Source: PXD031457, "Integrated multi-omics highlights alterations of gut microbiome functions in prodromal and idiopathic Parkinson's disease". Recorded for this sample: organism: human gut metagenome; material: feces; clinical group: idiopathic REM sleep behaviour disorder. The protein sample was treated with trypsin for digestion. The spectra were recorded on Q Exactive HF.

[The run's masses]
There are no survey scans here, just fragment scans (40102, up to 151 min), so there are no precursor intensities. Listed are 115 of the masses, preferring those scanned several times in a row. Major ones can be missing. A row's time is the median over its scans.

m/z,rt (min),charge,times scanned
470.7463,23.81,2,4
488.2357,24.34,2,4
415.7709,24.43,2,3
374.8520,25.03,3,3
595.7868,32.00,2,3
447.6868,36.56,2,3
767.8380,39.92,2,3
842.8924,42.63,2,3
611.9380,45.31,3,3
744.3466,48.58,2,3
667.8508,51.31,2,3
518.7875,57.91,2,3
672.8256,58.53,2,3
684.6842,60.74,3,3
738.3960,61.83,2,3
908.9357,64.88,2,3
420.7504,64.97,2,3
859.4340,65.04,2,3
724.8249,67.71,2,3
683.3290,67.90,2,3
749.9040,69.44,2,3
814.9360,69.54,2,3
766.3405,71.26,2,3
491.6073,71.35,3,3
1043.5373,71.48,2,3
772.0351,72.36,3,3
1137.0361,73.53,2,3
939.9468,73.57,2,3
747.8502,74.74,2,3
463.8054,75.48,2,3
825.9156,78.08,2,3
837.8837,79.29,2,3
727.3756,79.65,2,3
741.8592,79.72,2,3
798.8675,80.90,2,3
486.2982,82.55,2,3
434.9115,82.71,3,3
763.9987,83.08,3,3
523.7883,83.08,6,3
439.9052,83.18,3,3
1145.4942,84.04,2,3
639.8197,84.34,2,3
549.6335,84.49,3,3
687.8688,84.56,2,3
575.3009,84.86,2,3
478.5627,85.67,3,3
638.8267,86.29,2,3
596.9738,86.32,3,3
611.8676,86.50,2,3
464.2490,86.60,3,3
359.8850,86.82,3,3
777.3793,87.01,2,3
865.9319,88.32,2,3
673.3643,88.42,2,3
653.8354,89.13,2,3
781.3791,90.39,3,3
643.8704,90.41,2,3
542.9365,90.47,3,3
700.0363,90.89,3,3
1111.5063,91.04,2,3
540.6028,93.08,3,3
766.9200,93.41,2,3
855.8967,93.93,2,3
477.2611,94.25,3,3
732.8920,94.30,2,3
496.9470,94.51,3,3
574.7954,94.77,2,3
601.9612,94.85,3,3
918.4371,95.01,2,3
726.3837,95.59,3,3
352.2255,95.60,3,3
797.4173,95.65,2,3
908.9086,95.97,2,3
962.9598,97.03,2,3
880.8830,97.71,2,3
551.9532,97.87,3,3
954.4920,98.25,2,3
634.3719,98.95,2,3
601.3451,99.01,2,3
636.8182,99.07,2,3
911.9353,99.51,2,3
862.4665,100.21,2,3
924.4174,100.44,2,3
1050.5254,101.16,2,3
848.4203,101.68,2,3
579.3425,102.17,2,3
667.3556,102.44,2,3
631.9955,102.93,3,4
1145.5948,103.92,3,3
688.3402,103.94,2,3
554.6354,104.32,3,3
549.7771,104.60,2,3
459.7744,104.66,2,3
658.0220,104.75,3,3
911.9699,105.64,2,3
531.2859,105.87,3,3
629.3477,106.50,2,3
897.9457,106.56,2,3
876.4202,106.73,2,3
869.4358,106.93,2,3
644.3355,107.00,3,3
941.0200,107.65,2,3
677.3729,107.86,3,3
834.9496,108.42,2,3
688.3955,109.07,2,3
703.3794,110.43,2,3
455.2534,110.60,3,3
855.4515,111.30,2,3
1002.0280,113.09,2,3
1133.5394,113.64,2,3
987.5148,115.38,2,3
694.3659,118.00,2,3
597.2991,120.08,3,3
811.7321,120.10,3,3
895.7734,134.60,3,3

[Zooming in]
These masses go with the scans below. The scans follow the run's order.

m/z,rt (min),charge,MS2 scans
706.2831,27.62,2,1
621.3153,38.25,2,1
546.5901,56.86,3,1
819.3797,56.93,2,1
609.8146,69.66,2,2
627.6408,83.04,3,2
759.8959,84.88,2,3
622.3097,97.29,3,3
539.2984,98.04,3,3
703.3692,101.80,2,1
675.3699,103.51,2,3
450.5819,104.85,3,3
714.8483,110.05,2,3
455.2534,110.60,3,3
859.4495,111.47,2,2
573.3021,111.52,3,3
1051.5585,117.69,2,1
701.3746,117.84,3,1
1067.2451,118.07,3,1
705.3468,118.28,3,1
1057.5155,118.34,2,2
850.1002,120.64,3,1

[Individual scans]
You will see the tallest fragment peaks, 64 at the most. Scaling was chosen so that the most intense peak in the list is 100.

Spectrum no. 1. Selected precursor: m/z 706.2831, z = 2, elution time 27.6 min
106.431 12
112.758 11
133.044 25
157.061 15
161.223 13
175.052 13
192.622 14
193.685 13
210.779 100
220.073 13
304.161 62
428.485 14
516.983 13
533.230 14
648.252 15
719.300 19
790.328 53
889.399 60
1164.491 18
Peptide matches: {"C(+57.02)SSGMVAADNDER": "99%"}
Interpreted peaks:
106.431 12 unassigned
112.758 11 unassigned
133.044 25 a1
157.061 15 unassigned
161.223 13 unassigned
175.052 13 unassigned
192.622 14 unassigned
193.685 13 unassigned
210.779 100 unassigned
220.073 13 a2
304.161 62 y2
428.485 14 unassigned
516.983 13 unassigned
533.230 14 y4
648.252 15 y5
719.300 19 y6
790.328 53 y7
889.399 60 y8
1164.491 18 y11

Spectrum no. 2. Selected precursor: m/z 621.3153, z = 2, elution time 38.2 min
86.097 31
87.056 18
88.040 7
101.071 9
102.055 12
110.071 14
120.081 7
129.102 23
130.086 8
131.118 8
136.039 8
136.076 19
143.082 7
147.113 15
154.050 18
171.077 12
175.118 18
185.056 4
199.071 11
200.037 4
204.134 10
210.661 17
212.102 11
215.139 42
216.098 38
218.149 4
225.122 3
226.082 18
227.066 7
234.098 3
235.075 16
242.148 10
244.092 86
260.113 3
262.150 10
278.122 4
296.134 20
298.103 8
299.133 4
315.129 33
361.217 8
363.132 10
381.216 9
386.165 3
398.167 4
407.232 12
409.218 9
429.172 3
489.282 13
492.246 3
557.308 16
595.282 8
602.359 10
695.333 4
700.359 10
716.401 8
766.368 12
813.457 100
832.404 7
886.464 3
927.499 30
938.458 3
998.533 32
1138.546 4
Peptide matches: {"NEANPNIQVSR": "99%"}
Interpreted peaks:
86.097 31 imm(L/I)
87.056 18 a1
88.040 7 unassigned
101.071 9 imm(Q)
102.055 12 imm(E)
110.071 14 unassigned
120.081 7 unassigned
129.102 23 unassigned
130.086 8 unassigned
131.118 8 unassigned
136.039 8 unassigned
136.076 19 unassigned
143.082 7 unassigned
147.113 15 unassigned
154.050 18 unassigned
171.077 12 unassigned
175.118 18 y1
185.056 4 unassigned
199.071 11 unassigned
200.037 4 unassigned
204.134 10 unassigned
210.661 17 unassigned
212.102 11 internal NP
215.139 42 unassigned
216.098 38 a2
218.149 4 unassigned
225.122 3 unassigned
226.082 18 b2-H2O
227.066 7 b2-NH3
234.098 3 unassigned
235.075 16 unassigned
242.148 10 internal IQ
244.092 86 b2
260.113 3 unassigned
262.150 10 y2
278.122 4 unassigned
296.134 20 unassigned
298.103 8 b3-NH3
299.133 4 unassigned
315.129 33 b3
361.217 8 y3
363.132 10 unassigned
381.216 9 unassigned
386.165 3 unassigned
398.167 4 unassigned
407.232 12 y7^2
409.218 9 unassigned
429.172 3 b4
489.282 13 y4
492.246 3 unassigned
557.308 16 unassigned
595.282 8 unassigned
602.359 10 y5
695.333 4 unassigned
700.359 10 unassigned
716.401 8 y6
766.368 12 unassigned
813.457 100 y7
832.404 7 unassigned
886.464 3 unassigned
927.499 30 y8
938.458 3 unassigned
998.533 32 y9
1138.546 4 unassigned

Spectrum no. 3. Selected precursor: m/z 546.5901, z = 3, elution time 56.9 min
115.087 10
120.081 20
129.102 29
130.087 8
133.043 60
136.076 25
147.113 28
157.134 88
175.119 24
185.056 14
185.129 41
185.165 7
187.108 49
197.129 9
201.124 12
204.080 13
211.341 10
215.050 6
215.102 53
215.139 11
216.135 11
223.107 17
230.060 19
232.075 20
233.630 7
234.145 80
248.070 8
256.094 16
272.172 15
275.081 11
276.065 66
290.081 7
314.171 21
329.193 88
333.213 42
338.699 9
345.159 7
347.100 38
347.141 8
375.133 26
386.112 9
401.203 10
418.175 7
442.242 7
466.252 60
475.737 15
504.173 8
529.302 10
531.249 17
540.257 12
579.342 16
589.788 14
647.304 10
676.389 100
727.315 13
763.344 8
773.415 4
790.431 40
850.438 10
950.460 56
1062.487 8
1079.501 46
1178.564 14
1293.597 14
Peptide matches: {"IAC(+57.02)DVEC(+57.02)NPLHGPR": "99%"}
Interpreted peaks:
115.087 10 unassigned
120.081 20 unassigned
129.102 29 unassigned
130.087 8 unassigned
133.043 60 imm(C(cam))
136.076 25 unassigned
147.113 28 unassigned
157.134 88 a2
175.119 24 y1
185.056 14 unassigned
185.129 41 b2
185.165 7 unassigned
187.108 49 internal DV-CO
197.129 9 unassigned
201.124 12 unassigned
204.080 13 internal AC(+57.02)-CO
211.341 10 unassigned
215.050 6 unassigned
215.102 53 internal DV
215.139 11 unassigned
216.135 11 unassigned
223.107 17 unassigned
230.060 19 unassigned
232.075 20 internal AC(+57.02)
233.630 7 y4^2
234.145 80 unassigned
248.070 8 internal C(+57.02)D-CO
256.094 16 unassigned
272.172 15 y2
275.081 11 internal C(+57.02)N
276.065 66 internal C(+57.02)D
290.081 7 internal EC(+57.02)
314.171 21 unassigned
329.193 88 y3
333.213 42 unassigned
338.699 9 y6^2
345.159 7 b3
347.100 38 internal AC(+57.02)D
347.141 8 unassigned
375.133 26 internal C(+57.02)DV
386.112 9 unassigned
401.203 10 unassigned
418.175 7 unassigned
442.242 7 unassigned
466.252 60 y4
475.737 15 y8^2
504.173 8 internal C(+57.02)DVE
529.302 10 unassigned
531.249 17 y9-H2O^2
540.257 12 y9^2
579.342 16 y5
589.788 14 y10^2
647.304 10 y11^2
676.389 100 y6
727.315 13 y12^2
763.344 8 unassigned
773.415 4 y7-NH3
790.431 40 y7
850.438 10 unassigned
950.460 56 y8
1062.487 8 y9-NH3
1079.501 46 y9
1178.564 14 y10
1293.597 14 y11

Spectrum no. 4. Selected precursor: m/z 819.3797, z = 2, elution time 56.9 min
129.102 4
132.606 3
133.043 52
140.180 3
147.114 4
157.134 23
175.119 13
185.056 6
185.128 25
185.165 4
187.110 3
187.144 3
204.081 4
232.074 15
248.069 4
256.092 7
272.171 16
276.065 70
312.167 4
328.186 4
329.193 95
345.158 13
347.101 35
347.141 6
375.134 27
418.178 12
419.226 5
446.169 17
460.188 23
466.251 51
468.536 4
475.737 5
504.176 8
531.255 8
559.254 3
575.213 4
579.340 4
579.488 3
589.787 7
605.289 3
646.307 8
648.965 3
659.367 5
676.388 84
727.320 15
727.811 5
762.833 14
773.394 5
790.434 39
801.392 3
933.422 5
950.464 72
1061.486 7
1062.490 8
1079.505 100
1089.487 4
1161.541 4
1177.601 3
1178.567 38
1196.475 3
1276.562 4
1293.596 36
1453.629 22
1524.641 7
The same neutral mass as scan 3, at another charge and at about the same time. The peaks in common include that scan's y7, y8, y8^2, y9, y10, y10^2, y11 and y12^2.
Peptide matches: {"IAC(+57.02)DVEC(+57.02)NPLHGPR": "99%"}
Interpreted peaks:
129.102 4 unassigned
132.606 3 unassigned
133.043 52 imm(C(cam))
140.180 3 unassigned
147.114 4 unassigned
157.134 23 a2
175.119 13 y1
185.056 6 unassigned
185.128 25 b2
185.165 4 unassigned
187.110 3 unassigned
187.144 3 unassigned
204.081 4 internal AC(+57.02)-CO
232.074 15 internal AC(+57.02)
248.069 4 internal C(+57.02)D-CO
256.092 7 unassigned
272.171 16 y2
276.065 70 internal C(+57.02)D
312.167 4 y3-NH3
328.186 4 unassigned
329.193 95 y3
345.158 13 b3
347.101 35 internal AC(+57.02)D
347.141 6 unassigned
375.134 27 internal C(+57.02)DV
418.178 12 unassigned
419.226 5 unassigned
446.169 17 internal AC(+57.02)DV
460.188 23 b4
466.251 51 y4
468.536 4 unassigned
475.737 5 y8^2
504.176 8 internal C(+57.02)DVE
531.255 8 y9-H2O^2
559.254 3 b5
575.213 4 unassigned
579.340 4 y5
579.488 3 unassigned
589.787 7 y10^2
605.289 3 unassigned
646.307 8 unassigned
648.965 3 unassigned
659.367 5 y6-NH3
676.388 84 y6
727.320 15 y12^2
727.811 5 unassigned
762.833 14 y13^2
773.394 5 y7-NH3
790.434 39 y7
801.392 3 unassigned
933.422 5 y8-NH3
950.464 72 y8
1061.486 7 y9-H2O
1062.490 8 y9-NH3
1079.505 100 y9
1089.487 4 unassigned
1161.541 4 y10-NH3
1177.601 3 unassigned
1178.567 38 y10
1196.475 3 unassigned
1276.562 4 y11-NH3
1293.596 36 y11
1453.629 22 y12
1524.641 7 unassigned

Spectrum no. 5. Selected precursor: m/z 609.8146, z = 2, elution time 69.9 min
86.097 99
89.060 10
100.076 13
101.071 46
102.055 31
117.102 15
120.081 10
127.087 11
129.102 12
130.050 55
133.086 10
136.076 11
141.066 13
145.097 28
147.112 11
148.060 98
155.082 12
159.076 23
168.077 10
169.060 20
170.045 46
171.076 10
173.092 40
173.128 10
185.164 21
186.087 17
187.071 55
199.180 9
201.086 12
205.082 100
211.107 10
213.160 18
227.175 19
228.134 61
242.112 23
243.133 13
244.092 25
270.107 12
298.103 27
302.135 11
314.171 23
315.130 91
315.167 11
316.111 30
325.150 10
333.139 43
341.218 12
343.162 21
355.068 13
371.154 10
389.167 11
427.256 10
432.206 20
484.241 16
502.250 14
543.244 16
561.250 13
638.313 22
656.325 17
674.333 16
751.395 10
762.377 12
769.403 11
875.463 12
Peptide matches: {"ATSTAELLVQGE": "99%"}
Interpreted peaks:
86.097 99 imm(L/I)
89.060 10 unassigned
100.076 13 unassigned
101.071 46 imm(Q)
102.055 31 imm(E)
117.102 15 unassigned
120.081 10 unassigned
127.087 11 unassigned
129.102 12 unassigned
130.050 55 y1-H2O
133.086 10 unassigned
136.076 11 unassigned
141.066 13 unassigned
145.097 28 a2
147.112 11 unassigned
148.060 98 y1
155.082 12 b2-H2O
159.076 23 unassigned
168.077 10 unassigned
169.060 20 unassigned
170.045 46 unassigned
171.076 10 unassigned
173.092 40 b2
173.128 10 unassigned
185.164 21 internal LV-CO
186.087 17 internal QG
187.071 55 y2-H2O
199.180 9 internal LL-CO
201.086 12 internal AE
205.082 100 y2
211.107 10 unassigned
213.160 18 internal LV
227.175 19 internal LL
228.134 61 internal VQ
242.112 23 b3-H2O
243.133 13 internal EL
244.092 25 unassigned
270.107 12 unassigned
298.103 27 unassigned
302.135 11 internal TAE
314.171 23 internal AEL
315.130 91 y3-H2O
315.167 11 unassigned
316.111 30 y3-NH3
325.150 10 unassigned
333.139 43 y3
341.218 12 internal LVQ
343.162 21 b4-H2O
355.068 13 unassigned
371.154 10 unassigned
389.167 11 internal STAE
427.256 10 internal AELL
432.206 20 b5
484.241 16 unassigned
502.250 14 unassigned
543.244 16 b6-H2O
561.250 13 b6
638.313 22 unassigned
656.325 17 b7-H2O
674.333 16 b7
751.395 10 unassigned
762.377 12 unassigned
769.403 11 b8-H2O
875.463 12 unassigned

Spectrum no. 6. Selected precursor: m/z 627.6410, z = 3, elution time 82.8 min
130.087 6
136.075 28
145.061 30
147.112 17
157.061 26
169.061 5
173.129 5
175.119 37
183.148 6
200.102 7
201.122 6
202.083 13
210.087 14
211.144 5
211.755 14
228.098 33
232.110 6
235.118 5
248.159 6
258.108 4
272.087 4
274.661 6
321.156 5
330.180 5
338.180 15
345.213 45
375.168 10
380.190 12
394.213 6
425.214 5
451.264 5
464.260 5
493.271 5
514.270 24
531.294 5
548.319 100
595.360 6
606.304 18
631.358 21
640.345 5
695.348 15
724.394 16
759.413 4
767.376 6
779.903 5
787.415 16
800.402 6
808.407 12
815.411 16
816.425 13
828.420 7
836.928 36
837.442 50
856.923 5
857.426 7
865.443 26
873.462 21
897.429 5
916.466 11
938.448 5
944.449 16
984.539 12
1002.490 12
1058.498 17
Peptide matches: {"SGGGVRPGFEGGQM(+15.99)PLYR": "99%"}
Interpreted peaks:
130.087 6 unassigned
136.075 28 imm(Y)
145.061 30 b2
147.112 17 unassigned
157.061 26 unassigned
169.061 5 unassigned
173.129 5 unassigned
175.119 37 y1
183.148 6 unassigned
200.102 7 unassigned
201.122 6 unassigned
202.083 13 b3
210.087 14 unassigned
211.144 5 unassigned
211.755 14 unassigned
228.098 33 unassigned
232.110 6 unassigned
235.118 5 unassigned
248.159 6 unassigned
258.108 4 unassigned
272.087 4 unassigned
274.661 6 y4^2
321.156 5 y2-NH3
330.180 5 unassigned
338.180 15 y2
345.213 45 unassigned
375.168 10 unassigned
380.190 12 unassigned
394.213 6 unassigned
425.214 5 unassigned
451.264 5 y3
464.260 5 unassigned
493.271 5 unassigned
514.270 24 b6
531.294 5 y4-NH3
548.319 100 y4
595.360 6 unassigned
606.304 18 p-CH4SO^3
631.358 21 unassigned
640.345 5 unassigned
695.348 15 y5
724.394 16 unassigned
759.413 4 y6-CH4SO
767.376 6 unassigned
779.903 5 unassigned
787.415 16 a9
800.402 6 unassigned
808.407 12 unassigned
815.411 16 b9
816.425 13 unassigned
828.420 7 unassigned
836.928 36 unassigned
837.442 50 unassigned
856.923 5 unassigned
857.426 7 unassigned
865.443 26 unassigned
873.462 21 unassigned
897.429 5 y17^2
916.466 11 unassigned
938.448 5 unassigned
944.449 16 b10
984.539 12 unassigned
1002.490 12 y9-CH4SO
1058.498 17 b12

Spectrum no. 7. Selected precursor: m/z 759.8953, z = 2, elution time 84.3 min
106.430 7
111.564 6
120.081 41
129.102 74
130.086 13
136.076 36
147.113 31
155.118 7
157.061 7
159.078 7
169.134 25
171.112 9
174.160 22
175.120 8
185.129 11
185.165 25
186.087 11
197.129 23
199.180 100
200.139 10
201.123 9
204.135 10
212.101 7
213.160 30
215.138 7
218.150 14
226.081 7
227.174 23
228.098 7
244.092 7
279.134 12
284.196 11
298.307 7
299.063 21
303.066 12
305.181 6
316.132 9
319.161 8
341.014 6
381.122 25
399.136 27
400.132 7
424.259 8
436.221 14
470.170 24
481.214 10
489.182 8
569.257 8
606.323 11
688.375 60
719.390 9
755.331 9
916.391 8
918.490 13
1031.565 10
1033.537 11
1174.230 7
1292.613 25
Peptide matches: {"LIGSDGEQLGIMSAK": "99%"}
Interpreted peaks:
106.430 7 unassigned
111.564 6 unassigned
120.081 41 unassigned
129.102 74 y1-H2O
130.086 13 y1-NH3
136.076 36 unassigned
147.113 31 y1
155.118 7 unassigned
157.061 7 unassigned
159.078 7 unassigned
169.134 25 unassigned
171.112 9 unassigned
174.160 22 unassigned
175.120 8 unassigned
185.129 11 unassigned
185.165 25 unassigned
186.087 11 unassigned
197.129 23 unassigned
199.180 100 a2
200.139 10 y2-H2O
201.123 9 y2-NH3
204.135 10 unassigned
212.101 7 unassigned
213.160 30 unassigned
215.138 7 unassigned
218.150 14 y2
226.081 7 unassigned
227.174 23 b2
228.098 7 unassigned
244.092 7 unassigned
279.134 12 unassigned
284.196 11 b3
298.307 7 unassigned
299.063 21 unassigned
303.066 12 unassigned
305.181 6 y3
316.132 9 unassigned
319.161 8 unassigned
341.014 6 unassigned
381.122 25 unassigned
399.136 27 unassigned
400.132 7 unassigned
424.259 8 unassigned
436.221 14 y4
470.170 24 unassigned
481.214 10 unassigned
489.182 8 unassigned
569.257 8 unassigned
606.323 11 y6
688.375 60 unassigned
719.390 9 unassigned
755.331 9 unassigned
916.391 8 unassigned
918.490 13 unassigned
1031.565 10 unassigned
1033.537 11 y10
1174.230 7 unassigned
1292.613 25 y13

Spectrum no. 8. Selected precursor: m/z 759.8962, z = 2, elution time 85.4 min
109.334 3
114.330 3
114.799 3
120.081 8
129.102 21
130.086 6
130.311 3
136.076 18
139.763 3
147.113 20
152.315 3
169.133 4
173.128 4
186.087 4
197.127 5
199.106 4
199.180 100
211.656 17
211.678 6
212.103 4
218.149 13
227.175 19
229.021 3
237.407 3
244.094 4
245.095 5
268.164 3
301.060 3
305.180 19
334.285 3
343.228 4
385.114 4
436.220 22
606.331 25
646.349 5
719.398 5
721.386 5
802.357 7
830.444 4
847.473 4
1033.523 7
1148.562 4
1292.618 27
The same precursor as scan 7. The peaks in common include scan 7's b2, y1, y2, y3, y4, y6, y10 and y13.
Peptide matches: {"LIGSDGEQLGIMSAK": "99%"}
Interpreted peaks:
109.334 3 unassigned
114.330 3 unassigned
114.799 3 unassigned
120.081 8 unassigned
129.102 21 y1-H2O
130.086 6 y1-NH3
130.311 3 unassigned
136.076 18 unassigned
139.763 3 unassigned
147.113 20 y1
152.315 3 unassigned
169.133 4 unassigned
173.128 4 unassigned
186.087 4 unassigned
197.127 5 unassigned
199.106 4 unassigned
199.180 100 a2
211.656 17 unassigned
211.678 6 unassigned
212.103 4 unassigned
218.149 13 y2
227.175 19 b2
229.021 3 unassigned
237.407 3 unassigned
244.094 4 unassigned
245.095 5 unassigned
268.164 3 unassigned
301.060 3 unassigned
305.180 19 y3
334.285 3 unassigned
343.228 4 unassigned
385.114 4 unassigned
436.220 22 y4
606.331 25 y6
646.349 5 unassigned
719.398 5 y7
721.386 5 unassigned
802.357 7 unassigned
830.444 4 y8-NH3
847.473 4 y8
1033.523 7 y10
1148.562 4 y11
1292.618 27 y13

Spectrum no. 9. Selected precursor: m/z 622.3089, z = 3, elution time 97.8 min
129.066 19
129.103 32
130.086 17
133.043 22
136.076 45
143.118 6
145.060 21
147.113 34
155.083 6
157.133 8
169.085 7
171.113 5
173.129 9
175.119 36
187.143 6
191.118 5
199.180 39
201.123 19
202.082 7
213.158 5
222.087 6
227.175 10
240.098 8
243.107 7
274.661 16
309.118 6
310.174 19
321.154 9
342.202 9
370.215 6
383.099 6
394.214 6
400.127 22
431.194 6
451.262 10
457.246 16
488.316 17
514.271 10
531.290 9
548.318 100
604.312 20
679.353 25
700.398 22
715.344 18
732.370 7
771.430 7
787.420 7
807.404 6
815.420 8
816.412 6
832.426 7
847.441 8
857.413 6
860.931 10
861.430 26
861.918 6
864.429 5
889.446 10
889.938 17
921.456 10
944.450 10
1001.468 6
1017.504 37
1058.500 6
Against scan 6, this peptide measures about 16.00 Da lighter. Shared peaks include scan 6's b6, b9, b10, b12, y1, y3, y4 and y4^2. Shifted by that mass, divided by the ion's charge: that scan's y5 to 679.35, y17^2 to 889.45.
Peptide matches: {"SGGGVRPGFEGGQMPLYR": "99%"}
Interpreted peaks:
129.066 19 unassigned
129.103 32 unassigned
130.086 17 unassigned
133.043 22 unassigned
136.076 45 imm(Y)
143.118 6 unassigned
145.060 21 b2
147.113 34 unassigned
155.083 6 unassigned
157.133 8 unassigned
169.085 7 unassigned
171.113 5 unassigned
173.129 9 unassigned
175.119 36 y1
187.143 6 unassigned
191.118 5 unassigned
199.180 39 unassigned
201.123 19 unassigned
202.082 7 b3
213.158 5 unassigned
222.087 6 unassigned
227.175 10 unassigned
240.098 8 unassigned
243.107 7 internal GGQ
274.661 16 y4^2
309.118 6 unassigned
310.174 19 unassigned
321.154 9 y2-NH3
342.202 9 unassigned
370.215 6 internal GGVR
383.099 6 unassigned
394.214 6 unassigned
400.127 22 unassigned
431.194 6 internal PGFE
451.262 10 y3
457.246 16 unassigned
488.316 17 unassigned
514.271 10 b6
531.290 9 y4-NH3
548.318 100 y4
604.312 20 unassigned
679.353 25 y5
700.398 22 unassigned
715.344 18 unassigned
732.370 7 unassigned
771.430 7 unassigned
787.420 7 a9
807.404 6 y6
815.420 8 b9
816.412 6 unassigned
832.426 7 y15^2
847.441 8 unassigned
857.413 6 unassigned
860.931 10 y16^2
861.430 26 unassigned
861.918 6 unassigned
864.429 5 y7
889.446 10 y17^2
889.938 17 unassigned
921.456 10 y8
944.450 10 b10
1001.468 6 b11
1017.504 37 unassigned
1058.500 6 b12

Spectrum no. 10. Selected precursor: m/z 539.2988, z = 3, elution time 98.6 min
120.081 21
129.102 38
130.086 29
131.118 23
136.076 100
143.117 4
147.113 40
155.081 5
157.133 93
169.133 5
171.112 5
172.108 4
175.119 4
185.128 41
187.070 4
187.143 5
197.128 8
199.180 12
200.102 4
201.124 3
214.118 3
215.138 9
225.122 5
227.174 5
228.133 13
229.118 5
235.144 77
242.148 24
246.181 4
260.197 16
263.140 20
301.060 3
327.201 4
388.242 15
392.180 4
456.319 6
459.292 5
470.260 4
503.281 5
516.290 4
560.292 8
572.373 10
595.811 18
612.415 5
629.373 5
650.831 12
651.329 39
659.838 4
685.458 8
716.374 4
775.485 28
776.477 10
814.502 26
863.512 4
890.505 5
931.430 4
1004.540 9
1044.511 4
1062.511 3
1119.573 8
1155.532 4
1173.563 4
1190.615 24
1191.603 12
Peptide matches: {"ALLQADNDYRPVLK": "99%"}
Interpreted peaks:
120.081 21 unassigned
129.102 38 y1-H2O
130.086 29 y1-NH3
131.118 23 unassigned
136.076 100 imm(Y)
143.117 4 unassigned
147.113 40 y1
155.081 5 unassigned
157.133 93 a2
169.133 5 internal PV-CO
171.112 5 unassigned
172.108 4 internal QA-CO
175.119 4 unassigned
185.128 41 b2
187.070 4 internal AD
187.143 5 unassigned
197.128 8 internal PV
199.180 12 internal LL-CO
200.102 4 internal QA
201.124 3 unassigned
214.118 3 unassigned
215.138 9 unassigned
225.122 5 unassigned
227.174 5 internal LL
228.133 13 unassigned
229.118 5 unassigned
235.144 77 unassigned
242.148 24 internal LQ
246.181 4 unassigned
260.197 16 y2
263.140 20 unassigned
301.060 3 unassigned
327.201 4 unassigned
388.242 15 y6^2
392.180 4 unassigned
456.319 6 y4
459.292 5 unassigned
470.260 4 unassigned
503.281 5 unassigned
516.290 4 internal YRPV
560.292 8 y9^2
572.373 10 unassigned
595.811 18 y10^2
612.415 5 y5
629.373 5 unassigned
650.831 12 y11-H2O^2
651.329 39 y11-NH3^2
659.838 4 y11^2
685.458 8 unassigned
716.374 4 y12^2
775.485 28 y6
776.477 10 unassigned
814.502 26 unassigned
863.512 4 unassigned
890.505 5 y7
931.430 4 unassigned
1004.540 9 y8
1044.511 4 unassigned
1062.511 3 unassigned
1119.573 8 y9
1155.532 4 unassigned
1173.563 4 unassigned
1190.615 24 y10
1191.603 12 unassigned

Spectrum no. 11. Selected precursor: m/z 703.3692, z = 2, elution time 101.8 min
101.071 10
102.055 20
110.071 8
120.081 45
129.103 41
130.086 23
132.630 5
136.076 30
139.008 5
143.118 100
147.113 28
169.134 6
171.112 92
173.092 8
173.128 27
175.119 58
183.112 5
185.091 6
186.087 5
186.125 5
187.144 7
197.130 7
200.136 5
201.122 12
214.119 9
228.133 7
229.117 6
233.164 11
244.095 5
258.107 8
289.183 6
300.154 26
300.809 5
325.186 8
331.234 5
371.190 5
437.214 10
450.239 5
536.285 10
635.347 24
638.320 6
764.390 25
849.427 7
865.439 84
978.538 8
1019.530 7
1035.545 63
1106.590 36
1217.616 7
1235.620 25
Peptide matches: {"AVEAGIE(+14.02)SVVFDR": "85%"}
Interpreted peaks:
101.071 10 unassigned
102.055 20 imm(E)
110.071 8 unassigned
120.081 45 imm(F)
129.103 41 unassigned
130.086 23 unassigned
132.630 5 unassigned
136.076 30 unassigned
139.008 5 unassigned
143.118 100 a2
147.113 28 unassigned
169.134 6 unassigned
171.112 92 b2
173.092 8 unassigned
173.128 27 unassigned
175.119 58 y1
183.112 5 unassigned
185.091 6 unassigned
186.087 5 unassigned
186.125 5 unassigned
187.144 7 unassigned
197.130 7 unassigned
200.136 5 unassigned
201.122 12 internal VE-CO
214.119 9 unassigned
228.133 7 unassigned
229.117 6 internal VE
233.164 11 unassigned
244.095 5 unassigned
258.107 8 internal EAG
289.183 6 unassigned
300.154 26 b3
300.809 5 unassigned
325.186 8 unassigned
331.234 5 unassigned
371.190 5 b4
437.214 10 y3
450.239 5 unassigned
536.285 10 y4
635.347 24 y5
638.320 6 unassigned
764.390 25 unassigned
849.427 7 unassigned
865.439 84 y7
978.538 8 y8
1019.530 7 unassigned
1035.545 63 y9
1106.590 36 y10
1217.616 7 y11-H2O
1235.620 25 y11

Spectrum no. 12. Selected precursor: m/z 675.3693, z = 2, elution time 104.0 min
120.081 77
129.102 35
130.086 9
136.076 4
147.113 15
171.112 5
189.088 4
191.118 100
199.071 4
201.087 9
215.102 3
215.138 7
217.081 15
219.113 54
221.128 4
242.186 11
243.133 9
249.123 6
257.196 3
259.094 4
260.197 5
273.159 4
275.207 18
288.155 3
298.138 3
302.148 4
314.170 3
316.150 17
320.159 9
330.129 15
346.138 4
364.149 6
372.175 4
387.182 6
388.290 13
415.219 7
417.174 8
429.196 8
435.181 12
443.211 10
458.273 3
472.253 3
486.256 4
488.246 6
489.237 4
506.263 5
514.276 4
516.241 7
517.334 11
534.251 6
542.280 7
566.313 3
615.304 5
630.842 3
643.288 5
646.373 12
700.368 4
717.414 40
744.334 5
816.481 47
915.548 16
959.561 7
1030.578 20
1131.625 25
Peptide matches: {"AFTDVVAEELKK": "99%"}
Interpreted peaks:
120.081 77 imm(F)
129.102 35 y1-H2O
130.086 9 y1-NH3
136.076 4 unassigned
147.113 15 y1
171.112 5 internal VA
189.088 4 internal TD-CO
191.118 100 a2
199.071 4 internal TD-H2O
201.087 9 internal AE
215.102 3 internal DV
215.138 7 internal EL-CO
217.081 15 internal TD
219.113 54 b2
221.128 4 internal FT-CO
242.186 11 internal LK
243.133 9 internal EL
249.123 6 internal FT
257.196 3 y2-H2O
259.094 4 internal EE
260.197 5 unassigned
273.159 4 unassigned
275.207 18 y2
288.155 3 unassigned
298.138 3 internal TDV-H2O
302.148 4 b3-H2O
314.170 3 internal DVV
316.150 17 internal TDV
320.159 9 b3
330.129 15 internal AEE
346.138 4 internal FTD-H2O
364.149 6 internal FTD
372.175 4 internal EEL
387.182 6 unassigned
388.290 13 y3
415.219 7 internal TDVV
417.174 8 b4-H2O
429.196 8 internal VAEE
435.181 12 unassigned
443.211 10 internal AEEL
458.273 3 y8^2
472.253 3 unassigned
486.256 4 unassigned
488.246 6 unassigned
489.237 4 unassigned
506.263 5 a5
514.276 4 unassigned
516.241 7 b5-H2O
517.334 11 y4
534.251 6 b5
542.280 7 unassigned
566.313 3 y10^2
615.304 5 unassigned
630.842 3 y11-H2O^2
643.288 5 unassigned
646.373 12 y5
700.368 4 unassigned
717.414 40 y6
744.334 5 unassigned
816.481 47 y7
915.548 16 y8
959.561 7 unassigned
1030.578 20 y9
1131.625 25 y10

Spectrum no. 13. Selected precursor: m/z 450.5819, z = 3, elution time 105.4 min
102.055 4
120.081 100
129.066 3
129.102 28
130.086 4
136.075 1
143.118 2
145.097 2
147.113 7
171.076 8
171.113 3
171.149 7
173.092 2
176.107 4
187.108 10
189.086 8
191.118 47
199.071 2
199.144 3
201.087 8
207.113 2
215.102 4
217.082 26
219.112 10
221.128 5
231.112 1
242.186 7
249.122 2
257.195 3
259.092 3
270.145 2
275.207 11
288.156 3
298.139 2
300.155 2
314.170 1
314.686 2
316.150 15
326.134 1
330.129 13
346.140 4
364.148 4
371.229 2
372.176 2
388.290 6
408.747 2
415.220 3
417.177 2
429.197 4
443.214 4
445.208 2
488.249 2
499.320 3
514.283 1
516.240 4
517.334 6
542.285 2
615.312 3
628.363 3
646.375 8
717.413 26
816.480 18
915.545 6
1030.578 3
The same neutral mass as scan 12, at another charge. The peaks in common include that scan's y2, y3, y4, y5, y6, y7, y8 and y9.
Peptide matches: {"AFTDVVAEELKK": "99%"}
Interpreted peaks:
102.055 4 imm(E)
120.081 100 imm(F)
129.066 3 unassigned
129.102 28 y1-H2O
130.086 4 y1-NH3
136.075 1 unassigned
143.118 2 internal VA-CO
145.097 2 unassigned
147.113 7 y1
171.076 8 unassigned
171.113 3 internal VA
171.149 7 internal VV-CO
173.092 2 internal AE-CO
176.107 4 unassigned
187.108 10 internal DV-CO
189.086 8 internal TD-CO
191.118 47 a2
199.071 2 internal TD-H2O
199.144 3 internal VV
201.087 8 internal AE
207.113 2 unassigned
215.102 4 internal DV
217.082 26 internal TD
219.112 10 b2
221.128 5 internal FT-CO
231.112 1 internal FT-H2O
242.186 7 internal LK
249.122 2 internal FT
257.195 3 y2-H2O
259.092 3 internal EE
270.145 2 unassigned
275.207 11 y2
288.156 3 unassigned
298.139 2 internal TDV-H2O
300.155 2 internal VAE
314.170 1 internal DVV
314.686 2 y5-H2O^2
316.150 15 internal TDV
326.134 1 unassigned
330.129 13 internal AEE
346.140 4 internal FTD-H2O
364.148 4 internal FTD
371.229 2 internal ELK
372.176 2 internal EEL
388.290 6 y3
408.747 2 y7^2
415.220 3 internal TDVV
417.177 2 b4-H2O
429.197 4 internal VAEE
443.214 4 internal AEEL
445.208 2 unassigned
488.249 2 unassigned
499.320 3 y4-H2O
514.283 1 unassigned
516.240 4 b5-H2O
517.334 6 y4
542.285 2 unassigned
615.312 3 b6-H2O
628.363 3 y5-H2O
646.375 8 y5
717.413 26 y6
816.480 18 y7
915.545 6 y8
1030.578 3 y9

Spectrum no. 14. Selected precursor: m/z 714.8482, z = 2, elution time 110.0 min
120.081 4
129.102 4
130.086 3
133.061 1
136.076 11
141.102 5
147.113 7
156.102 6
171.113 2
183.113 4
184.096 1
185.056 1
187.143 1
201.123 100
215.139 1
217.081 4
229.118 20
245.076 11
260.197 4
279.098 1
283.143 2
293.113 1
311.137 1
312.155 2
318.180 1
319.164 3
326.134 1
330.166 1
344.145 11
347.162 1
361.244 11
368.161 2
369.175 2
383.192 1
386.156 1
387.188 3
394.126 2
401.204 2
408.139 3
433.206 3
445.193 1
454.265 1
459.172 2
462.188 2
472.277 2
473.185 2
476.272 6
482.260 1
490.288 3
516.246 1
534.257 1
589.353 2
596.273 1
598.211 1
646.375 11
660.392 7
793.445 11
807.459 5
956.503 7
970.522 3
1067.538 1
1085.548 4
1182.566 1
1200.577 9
Peptide matches: {"DIDEYFGLDTLK": "99%"}
Interpreted peaks:
120.081 4 imm(F)
129.102 4 y1-H2O
130.086 3 y1-NH3
133.061 1 unassigned
136.076 11 imm(Y)
141.102 5 unassigned
147.113 7 y1
156.102 6 unassigned
171.113 2 internal GL
183.113 4 unassigned
184.096 1 unassigned
185.056 1 unassigned
187.143 1 internal TL-CO
201.123 100 a2
215.139 1 internal TL
217.081 4 internal DT
229.118 20 b2
245.076 11 internal DE
260.197 4 y2
279.098 1 unassigned
283.143 2 internal YF-CO
293.113 1 internal EY
311.137 1 internal YF
312.155 2 internal LDT-H2O
318.180 1 internal FGL
319.164 3 unassigned
326.134 1 b3-H2O
330.166 1 internal LDT
344.145 11 b3
347.162 1 unassigned
361.244 11 y3
368.161 2 internal YFG
369.175 2 unassigned
383.192 1 unassigned
386.156 1 unassigned
387.188 3 internal GLDT
394.126 2 unassigned
401.204 2 unassigned
408.139 3 internal DEY
433.206 3 internal FGLD
445.193 1 a4
454.265 1 unassigned
459.172 2 unassigned
462.188 2 unassigned
472.277 2 unassigned
473.185 2 b4
476.272 6 y4
482.260 1 unassigned
490.288 3 unassigned
516.246 1 unassigned
534.257 1 unassigned
589.353 2 y5
596.273 1 unassigned
598.211 1 unassigned
646.375 11 y6
660.392 7 unassigned
793.445 11 y7
807.459 5 unassigned
956.503 7 y8
970.522 3 unassigned
1067.538 1 y9-H2O
1085.548 4 y9
1182.566 1 y10-H2O
1200.577 9 y10

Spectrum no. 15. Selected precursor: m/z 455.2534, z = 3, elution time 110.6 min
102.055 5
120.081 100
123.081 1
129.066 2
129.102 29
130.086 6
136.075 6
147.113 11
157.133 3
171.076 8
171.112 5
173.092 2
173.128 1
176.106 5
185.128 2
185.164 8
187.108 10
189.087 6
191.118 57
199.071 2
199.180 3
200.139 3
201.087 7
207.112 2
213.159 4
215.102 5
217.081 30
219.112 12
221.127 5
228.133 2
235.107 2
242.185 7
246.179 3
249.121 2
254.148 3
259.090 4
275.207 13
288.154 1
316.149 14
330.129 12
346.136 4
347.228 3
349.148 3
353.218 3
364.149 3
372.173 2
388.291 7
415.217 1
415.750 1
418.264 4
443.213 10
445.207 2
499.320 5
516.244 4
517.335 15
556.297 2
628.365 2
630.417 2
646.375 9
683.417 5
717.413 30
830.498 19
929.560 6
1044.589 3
Peptide matches: no confident match

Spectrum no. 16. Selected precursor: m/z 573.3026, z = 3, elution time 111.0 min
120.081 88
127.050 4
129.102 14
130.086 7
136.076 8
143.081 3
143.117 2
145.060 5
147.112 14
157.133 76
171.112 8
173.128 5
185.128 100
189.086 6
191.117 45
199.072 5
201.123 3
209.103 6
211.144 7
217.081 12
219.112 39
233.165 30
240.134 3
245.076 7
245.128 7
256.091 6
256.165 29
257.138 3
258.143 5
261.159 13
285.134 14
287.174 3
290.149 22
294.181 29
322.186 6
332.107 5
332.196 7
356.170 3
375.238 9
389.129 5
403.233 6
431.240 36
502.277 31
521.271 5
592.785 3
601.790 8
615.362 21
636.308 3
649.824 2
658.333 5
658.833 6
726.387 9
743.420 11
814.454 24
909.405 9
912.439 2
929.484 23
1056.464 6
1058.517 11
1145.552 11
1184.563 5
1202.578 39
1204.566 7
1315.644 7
Peptide matches: {"LAAFLGSEDAQLAHFK": "99%"}
Interpreted peaks:
120.081 88 imm(F)
127.050 4 internal GS-H2O
129.102 14 y1-H2O
130.086 7 y1-NH3
136.076 8 unassigned
143.081 3 internal AA
143.117 2 internal LG-CO
145.060 5 internal GS
147.112 14 y1
157.133 76 a2
171.112 8 internal LG
173.128 5 unassigned
185.128 100 b2
189.086 6 internal SE-CO
191.117 45 internal AF-CO
199.072 5 internal SE-H2O
201.123 3 unassigned
209.103 6 internal AH
211.144 7 unassigned
217.081 12 internal SE
219.112 39 internal AF
233.165 30 internal FL-CO
240.134 3 internal LGS-H2O
245.076 7 internal ED
245.128 7 unassigned
256.091 6 unassigned
256.165 29 b3
257.138 3 internal HF-CO
258.143 5 internal LGS
261.159 13 internal FL
285.134 14 internal HF
287.174 3 unassigned
290.149 22 internal AAF
294.181 29 y2
322.186 6 internal LAH
332.107 5 internal SED
332.196 7 internal AFL
356.170 3 internal AHF
375.238 9 a4
389.129 5 internal GSED
403.233 6 b4
431.240 36 y3
502.277 31 y4
521.271 5 unassigned
592.785 3 y11-H2O^2
601.790 8 y11^2
615.362 21 y5
636.308 3 unassigned
649.824 2 y12-NH3^2
658.333 5 y12^2
658.833 6 y12^2+i
726.387 9 y6-NH3
743.420 11 y6
814.454 24 y7
909.405 9 unassigned
912.439 2 unassigned
929.484 23 y8
1056.464 6 unassigned
1058.517 11 y9
1145.552 11 y10
1184.563 5 y11-H2O
1202.578 39 y11
1204.566 7 unassigned
1315.644 7 unassigned

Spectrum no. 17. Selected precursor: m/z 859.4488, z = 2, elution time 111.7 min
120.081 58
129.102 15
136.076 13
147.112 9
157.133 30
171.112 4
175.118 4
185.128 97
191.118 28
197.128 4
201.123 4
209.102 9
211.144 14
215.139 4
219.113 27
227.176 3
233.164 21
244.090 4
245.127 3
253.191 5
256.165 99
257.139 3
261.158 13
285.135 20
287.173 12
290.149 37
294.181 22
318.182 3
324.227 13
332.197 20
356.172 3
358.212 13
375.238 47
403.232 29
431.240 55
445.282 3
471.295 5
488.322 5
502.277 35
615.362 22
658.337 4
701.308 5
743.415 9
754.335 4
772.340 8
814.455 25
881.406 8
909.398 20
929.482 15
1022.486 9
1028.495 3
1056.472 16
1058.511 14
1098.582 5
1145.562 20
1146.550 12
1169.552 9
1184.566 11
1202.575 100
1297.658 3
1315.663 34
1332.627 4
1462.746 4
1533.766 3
Same neutral mass as scan 16, at another charge. The peaks in common include scan 16's y4, y5, y6, y7, y8, y10, y11 and y12^2.
Peptide matches: {"LAAFLGSEDAQLAHFK": "99%"}
Interpreted peaks:
120.081 58 imm(F)
129.102 15 y1-H2O
136.076 13 unassigned
147.112 9 y1
157.133 30 a2
171.112 4 internal LG
175.118 4 unassigned
185.128 97 b2
191.118 28 internal AF-CO
197.128 4 unassigned
201.123 4 unassigned
209.102 9 internal AH
211.144 14 unassigned
215.139 4 unassigned
219.113 27 internal AF
227.176 3 unassigned
233.164 21 internal FL-CO
244.090 4 unassigned
245.127 3 unassigned
253.191 5 unassigned
256.165 99 b3
257.139 3 internal HF-CO
261.158 13 internal FL
285.135 20 internal HF
287.173 12 unassigned
290.149 37 internal AAF
294.181 22 y2
318.182 3 internal FLG
324.227 13 unassigned
332.197 20 internal AFL
356.172 3 internal AHF
358.212 13 unassigned
375.238 47 a4
403.232 29 b4
431.240 55 y3
445.282 3 unassigned
471.295 5 unassigned
488.322 5 unassigned
502.277 35 y4
615.362 22 y5
658.337 4 y12^2
701.308 5 unassigned
743.415 9 y6
754.335 4 unassigned
772.340 8 unassigned
814.455 25 y7
881.406 8 unassigned
909.398 20 unassigned
929.482 15 y8
1022.486 9 unassigned
1028.495 3 unassigned
1056.472 16 unassigned
1058.511 14 unassigned
1098.582 5 unassigned
1145.562 20 y10
1146.550 12 unassigned
1169.552 9 unassigned
1184.566 11 y11-H2O
1202.575 100 y11
1297.658 3 y12-H2O
1315.663 34 y12
1332.627 4 unassigned
1462.746 4 unassigned
1533.766 3 y14

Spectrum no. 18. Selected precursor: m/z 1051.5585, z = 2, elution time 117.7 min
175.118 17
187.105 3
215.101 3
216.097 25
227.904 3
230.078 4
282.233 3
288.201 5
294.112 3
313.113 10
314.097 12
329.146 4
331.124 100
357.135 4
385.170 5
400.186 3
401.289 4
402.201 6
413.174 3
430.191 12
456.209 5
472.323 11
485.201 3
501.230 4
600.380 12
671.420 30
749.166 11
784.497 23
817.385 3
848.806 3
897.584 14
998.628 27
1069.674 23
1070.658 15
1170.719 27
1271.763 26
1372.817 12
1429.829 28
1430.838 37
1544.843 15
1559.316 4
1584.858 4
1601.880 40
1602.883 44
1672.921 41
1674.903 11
Peptide matches: {"TNDVAGDGTTTATLLAQAIIR": "99%"}
Interpreted peaks:
175.118 17 y1
187.105 3 internal DV-CO
215.101 3 internal DV
216.097 25 b2
227.904 3 unassigned
230.078 4 internal ND
282.233 3 unassigned
288.201 5 y2
294.112 3 unassigned
313.113 10 b3-H2O
314.097 12 b3-NH3
329.146 4 internal NDV
331.124 100 b3
357.135 4 unassigned
385.170 5 unassigned
400.186 3 unassigned
401.289 4 y3
402.201 6 a4
413.174 3 unassigned
430.191 12 b4
456.209 5 unassigned
472.323 11 y4
485.201 3 unassigned
501.230 4 b5
600.380 12 y5
671.420 30 y6
749.166 11 unassigned
784.497 23 y7
817.385 3 unassigned
848.806 3 unassigned
897.584 14 y8
998.628 27 y9
1069.674 23 y10
1070.658 15 unassigned
1170.719 27 y11
1271.763 26 y12
1372.817 12 y13
1429.829 28 y14
1430.838 37 y14+i
1544.843 15 y15
1559.316 4 unassigned
1584.858 4 y16-NH3
1601.880 40 y16
1602.883 44 y16+i
1672.921 41 y17
1674.903 11 unassigned

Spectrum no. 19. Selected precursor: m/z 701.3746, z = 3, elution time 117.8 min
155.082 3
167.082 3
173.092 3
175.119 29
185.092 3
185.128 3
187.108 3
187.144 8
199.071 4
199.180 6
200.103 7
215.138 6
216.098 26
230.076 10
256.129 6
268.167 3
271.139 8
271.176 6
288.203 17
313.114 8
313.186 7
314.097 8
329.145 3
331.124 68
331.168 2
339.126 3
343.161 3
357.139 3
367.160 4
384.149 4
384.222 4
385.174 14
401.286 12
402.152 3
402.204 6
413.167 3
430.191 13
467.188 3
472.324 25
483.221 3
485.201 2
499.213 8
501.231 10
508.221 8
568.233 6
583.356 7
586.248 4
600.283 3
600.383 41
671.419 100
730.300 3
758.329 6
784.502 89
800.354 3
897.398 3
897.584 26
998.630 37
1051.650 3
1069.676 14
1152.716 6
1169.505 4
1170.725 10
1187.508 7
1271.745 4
Same neutral mass as scan 18, at another charge and at about the same time. Shared peaks include that scan's y4, y5, y6, y7, y8, y9, y10 and y11.
Peptide matches: {"TNDVAGDGTTTATLLAQAIIR": "99%"}
Interpreted peaks:
155.082 3 internal TA-H2O
167.082 3 unassigned
173.092 3 internal TA
175.119 29 y1
185.092 3 unassigned
185.128 3 internal LA
187.108 3 unassigned
187.144 8 internal TL-CO
199.071 4 b2-NH3
199.180 6 unassigned
200.103 7 internal AQ
215.138 6 internal TL
216.098 26 b2
230.076 10 internal ND
256.129 6 unassigned
268.167 3 unassigned
271.139 8 internal AQA
271.176 6 y2-NH3
288.203 17 y2
313.114 8 b3-H2O
313.186 7 internal LAQ
314.097 8 b3-NH3
329.145 3 internal NDV
331.124 68 b3
331.168 2 unassigned
339.126 3 unassigned
343.161 3 internal DVAG
357.139 3 unassigned
367.160 4 unassigned
384.149 4 unassigned
384.222 4 internal LAQA
385.174 14 unassigned
401.286 12 y3
402.152 3 unassigned
402.204 6 unassigned
413.167 3 b4-NH3
430.191 13 b4
467.188 3 unassigned
472.324 25 y4
483.221 3 b5-H2O
485.201 2 unassigned
499.213 8 unassigned
501.231 10 b5
508.221 8 unassigned
568.233 6 unassigned
583.356 7 y5-NH3
586.248 4 unassigned
600.283 3 unassigned
600.383 41 y5
671.419 100 y6
730.300 3 b8
758.329 6 unassigned
784.502 89 y7
800.354 3 unassigned
897.398 3 unassigned
897.584 26 y8
998.630 37 y9
1051.650 3 y10-H2O
1069.676 14 y10
1152.716 6 y11-H2O
1169.505 4 unassigned
1170.725 10 y11
1187.508 7 b13-H2O
1271.745 4 unassigned

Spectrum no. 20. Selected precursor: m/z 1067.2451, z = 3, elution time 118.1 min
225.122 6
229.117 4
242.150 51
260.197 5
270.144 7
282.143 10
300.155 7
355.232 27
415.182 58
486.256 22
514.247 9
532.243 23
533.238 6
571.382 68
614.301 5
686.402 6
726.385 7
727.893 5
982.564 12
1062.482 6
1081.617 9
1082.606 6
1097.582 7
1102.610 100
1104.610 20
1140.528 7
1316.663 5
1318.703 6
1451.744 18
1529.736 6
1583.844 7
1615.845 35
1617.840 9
Peptide matches: {"IQLLDGDKVVSEATLPTTDVPATFDPTLLK picked at isotope +2": "90%"}
Interpreted peaks:
225.122 6 b2-NH3
229.117 4 internal LD
242.150 51 b2
260.197 5 y2
270.144 7 internal PAT
282.143 10 internal PTT-H2O
300.155 7 internal PTT
355.232 27 b3
415.182 58 internal PTTD
486.256 22 unassigned
514.247 9 internal PTTDV
532.243 23 unassigned
533.238 6 unassigned
571.382 68 y5
614.301 5 unassigned
686.402 6 y6
726.385 7 b14-H2O^2
727.893 5 unassigned
982.564 12 b9
1062.482 6 unassigned
1081.617 9 b10
1082.606 6 unassigned
1097.582 7 unassigned
1102.610 100 y10
1104.610 20 unassigned
1140.528 7 unassigned
1316.663 5 unassigned
1318.703 6 unassigned
1451.744 18 unassigned
1529.736 6 unassigned
1583.844 7 unassigned
1615.845 35 y15
1617.840 9 unassigned

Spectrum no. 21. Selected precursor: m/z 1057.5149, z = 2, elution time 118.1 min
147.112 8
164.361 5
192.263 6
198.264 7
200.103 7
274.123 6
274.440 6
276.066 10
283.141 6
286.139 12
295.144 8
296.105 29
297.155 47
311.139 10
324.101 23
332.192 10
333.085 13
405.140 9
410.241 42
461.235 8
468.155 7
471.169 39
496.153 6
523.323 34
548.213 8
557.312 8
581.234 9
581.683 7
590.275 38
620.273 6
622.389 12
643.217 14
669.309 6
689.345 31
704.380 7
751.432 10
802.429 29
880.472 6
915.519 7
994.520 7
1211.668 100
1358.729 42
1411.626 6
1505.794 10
Peptide matches: {"IGDC(+57.02)YFFPAQIIVEENAK": "99%"}
Interpreted peaks:
147.112 8 y1
164.361 5 unassigned
192.263 6 unassigned
198.264 7 unassigned
200.103 7 internal AQ
274.123 6 unassigned
274.440 6 unassigned
276.066 10 internal DC(+57.02)
283.141 6 internal YF-CO
286.139 12 b3
295.144 8 internal FF
296.105 29 internal C(+57.02)Y-CO
297.155 47 internal PAQ
311.139 10 internal YF
324.101 23 internal C(+57.02)Y
332.192 10 y3
333.085 13 internal GDC(+57.02)
405.140 9 unassigned
410.241 42 internal PAQI
461.235 8 y4
468.155 7 unassigned
471.169 39 internal C(+57.02)YF
496.153 6 internal GDC(+57.02)Y
523.323 34 internal PAQII
548.213 8 unassigned
557.312 8 unassigned
581.234 9 unassigned
581.683 7 unassigned
590.275 38 y5
620.273 6 unassigned
622.389 12 internal PAQIIV
643.217 14 unassigned
669.309 6 unassigned
689.345 31 y6
704.380 7 unassigned
751.432 10 unassigned
802.429 29 y7
880.472 6 unassigned
915.519 7 y8
994.520 7 unassigned
1211.668 100 y11
1358.729 42 y12
1411.626 6 unassigned
1505.794 10 y13

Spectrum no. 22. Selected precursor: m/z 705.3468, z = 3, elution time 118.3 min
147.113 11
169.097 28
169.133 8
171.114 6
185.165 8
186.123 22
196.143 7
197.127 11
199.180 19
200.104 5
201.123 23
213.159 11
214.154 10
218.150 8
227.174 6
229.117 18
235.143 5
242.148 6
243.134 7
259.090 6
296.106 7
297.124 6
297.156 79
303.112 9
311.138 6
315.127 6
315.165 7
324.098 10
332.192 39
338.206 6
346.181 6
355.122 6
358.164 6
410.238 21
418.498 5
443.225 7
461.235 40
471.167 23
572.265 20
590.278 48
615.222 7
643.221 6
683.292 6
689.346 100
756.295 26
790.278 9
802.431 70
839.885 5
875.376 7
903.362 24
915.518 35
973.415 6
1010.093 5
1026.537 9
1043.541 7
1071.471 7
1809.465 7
Same neutral mass as scan 21, at another charge and at about the same time. The peaks in common include scan 21's y1, y3, y4, y5, y6, y7 and y8.
Peptide matches: {"IGDC(+57.02)YFFPAQIIVEENAK": "99%"}
Interpreted peaks:
147.113 11 y1
169.097 28 internal PA
169.133 8 unassigned
171.114 6 b2
185.165 8 internal IV-CO
186.123 22 unassigned
196.143 7 unassigned
197.127 11 unassigned
199.180 19 internal II-CO
200.104 5 internal AQ
201.123 23 y2-NH3
213.159 11 internal IV
214.154 10 internal QI-CO
218.150 8 y2
227.174 6 internal II
229.117 18 internal VE
235.143 5 unassigned
242.148 6 internal QI
243.134 7 unassigned
259.090 6 internal EE
296.106 7 internal C(+57.02)Y-CO
297.124 6 unassigned
297.156 79 internal PAQ
303.112 9 unassigned
311.138 6 internal YF
315.127 6 internal ENA
315.165 7 y3-NH3
324.098 10 internal C(+57.02)Y
332.192 39 y3
338.206 6 unassigned
346.181 6 unassigned
355.122 6 unassigned
358.164 6 unassigned
410.238 21 internal PAQI
418.498 5 unassigned
443.225 7 y4-H2O
461.235 40 y4
471.167 23 internal C(+57.02)YF
572.265 20 y5-H2O
590.278 48 y5
615.222 7 unassigned
643.221 6 unassigned
683.292 6 unassigned
689.346 100 y6
756.295 26 b6
790.278 9 unassigned
802.431 70 y7
839.885 5 unassigned
875.376 7 a7
903.362 24 b7
915.518 35 y8
973.415 6 unassigned
1010.093 5 unassigned
1026.537 9 y9-NH3
1043.541 7 unassigned
1071.471 7 b9
1809.465 7 unassigned

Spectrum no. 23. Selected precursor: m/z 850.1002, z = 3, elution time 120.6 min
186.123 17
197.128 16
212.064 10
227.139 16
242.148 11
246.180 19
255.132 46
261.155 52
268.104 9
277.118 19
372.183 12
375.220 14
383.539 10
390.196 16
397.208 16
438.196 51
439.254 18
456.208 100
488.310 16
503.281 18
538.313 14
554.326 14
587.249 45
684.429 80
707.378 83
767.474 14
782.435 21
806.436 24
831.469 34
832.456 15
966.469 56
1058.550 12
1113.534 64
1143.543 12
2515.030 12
Peptide matches: {"TGKPAVEVFEEAMNNVM(+15.99)PVLEVK picked at isotope +1": "80%", "TGKPAVEVFEEAM(+15.99)NNVMPVLEVK picked at isotope +1": "5%"}
Interpreted peaks, taking the likeliest candidate:
186.123 17 unassigned
197.128 16 unassigned
212.064 10 unassigned
227.139 16 unassigned
242.148 11 unassigned
246.180 19 y2
255.132 46 unassigned
261.155 52 unassigned
268.104 9 unassigned
277.118 19 unassigned
372.183 12 unassigned
375.220 14 y3
383.539 10 unassigned
390.196 16 unassigned
397.208 16 internal PAVE
438.196 51 unassigned
439.254 18 internal PVLE
456.208 100 unassigned
488.310 16 y4
503.281 18 unassigned
538.313 14 unassigned
554.326 14 b6
587.249 45 unassigned
684.429 80 y6
707.378 83 unassigned
767.474 14 unassigned
782.435 21 b8
806.436 24 unassigned
831.469 34 y7
832.456 15 unassigned
966.469 56 unassigned
1058.550 12 b10
1113.534 64 unassigned
1143.543 12 unassigned
2515.030 12 unassigned

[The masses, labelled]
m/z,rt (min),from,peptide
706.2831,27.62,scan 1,C(+57.02)SSGMVAADNDER
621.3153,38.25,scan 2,NEANPNIQVSR
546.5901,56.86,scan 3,IAC(+57.02)DVEC(+57.02)NPLHGPR
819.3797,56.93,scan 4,IAC(+57.02)DVEC(+57.02)NPLHGPR
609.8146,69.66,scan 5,ATSTAELLVQGE
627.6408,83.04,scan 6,SGGGVRPGFEGGQM(+15.99)PLYR
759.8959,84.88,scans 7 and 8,LIGSDGEQLGIMSAK
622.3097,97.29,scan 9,SGGGVRPGFEGGQMPLYR
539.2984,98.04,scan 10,ALLQADNDYRPVLK
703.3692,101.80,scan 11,AVEAGIE(+14.02)SVVFDR
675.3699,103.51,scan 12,AFTDVVAEELKK
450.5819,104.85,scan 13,AFTDVVAEELKK
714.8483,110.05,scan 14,DIDEYFGLDTLK
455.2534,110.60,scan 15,unknown
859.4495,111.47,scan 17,LAAFLGSEDAQLAHFK
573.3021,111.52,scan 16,LAAFLGSEDAQLAHFK
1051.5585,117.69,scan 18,TNDVAGDGTTTATLLAQAIIR
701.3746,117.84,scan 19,TNDVAGDGTTTATLLAQAIIR
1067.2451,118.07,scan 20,IQLLDGDKVVSEATLPTTDVPATFDPTLLK picked at isotope +2
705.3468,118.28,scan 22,IGDC(+57.02)YFFPAQIIVEENAK
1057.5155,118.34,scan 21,IGDC(+57.02)YFFPAQIIVEENAK
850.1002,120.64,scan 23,TGKPAVEVFEEAMNNVM(+15.99)PVLEVK picked at isotope +1 (site uncertain)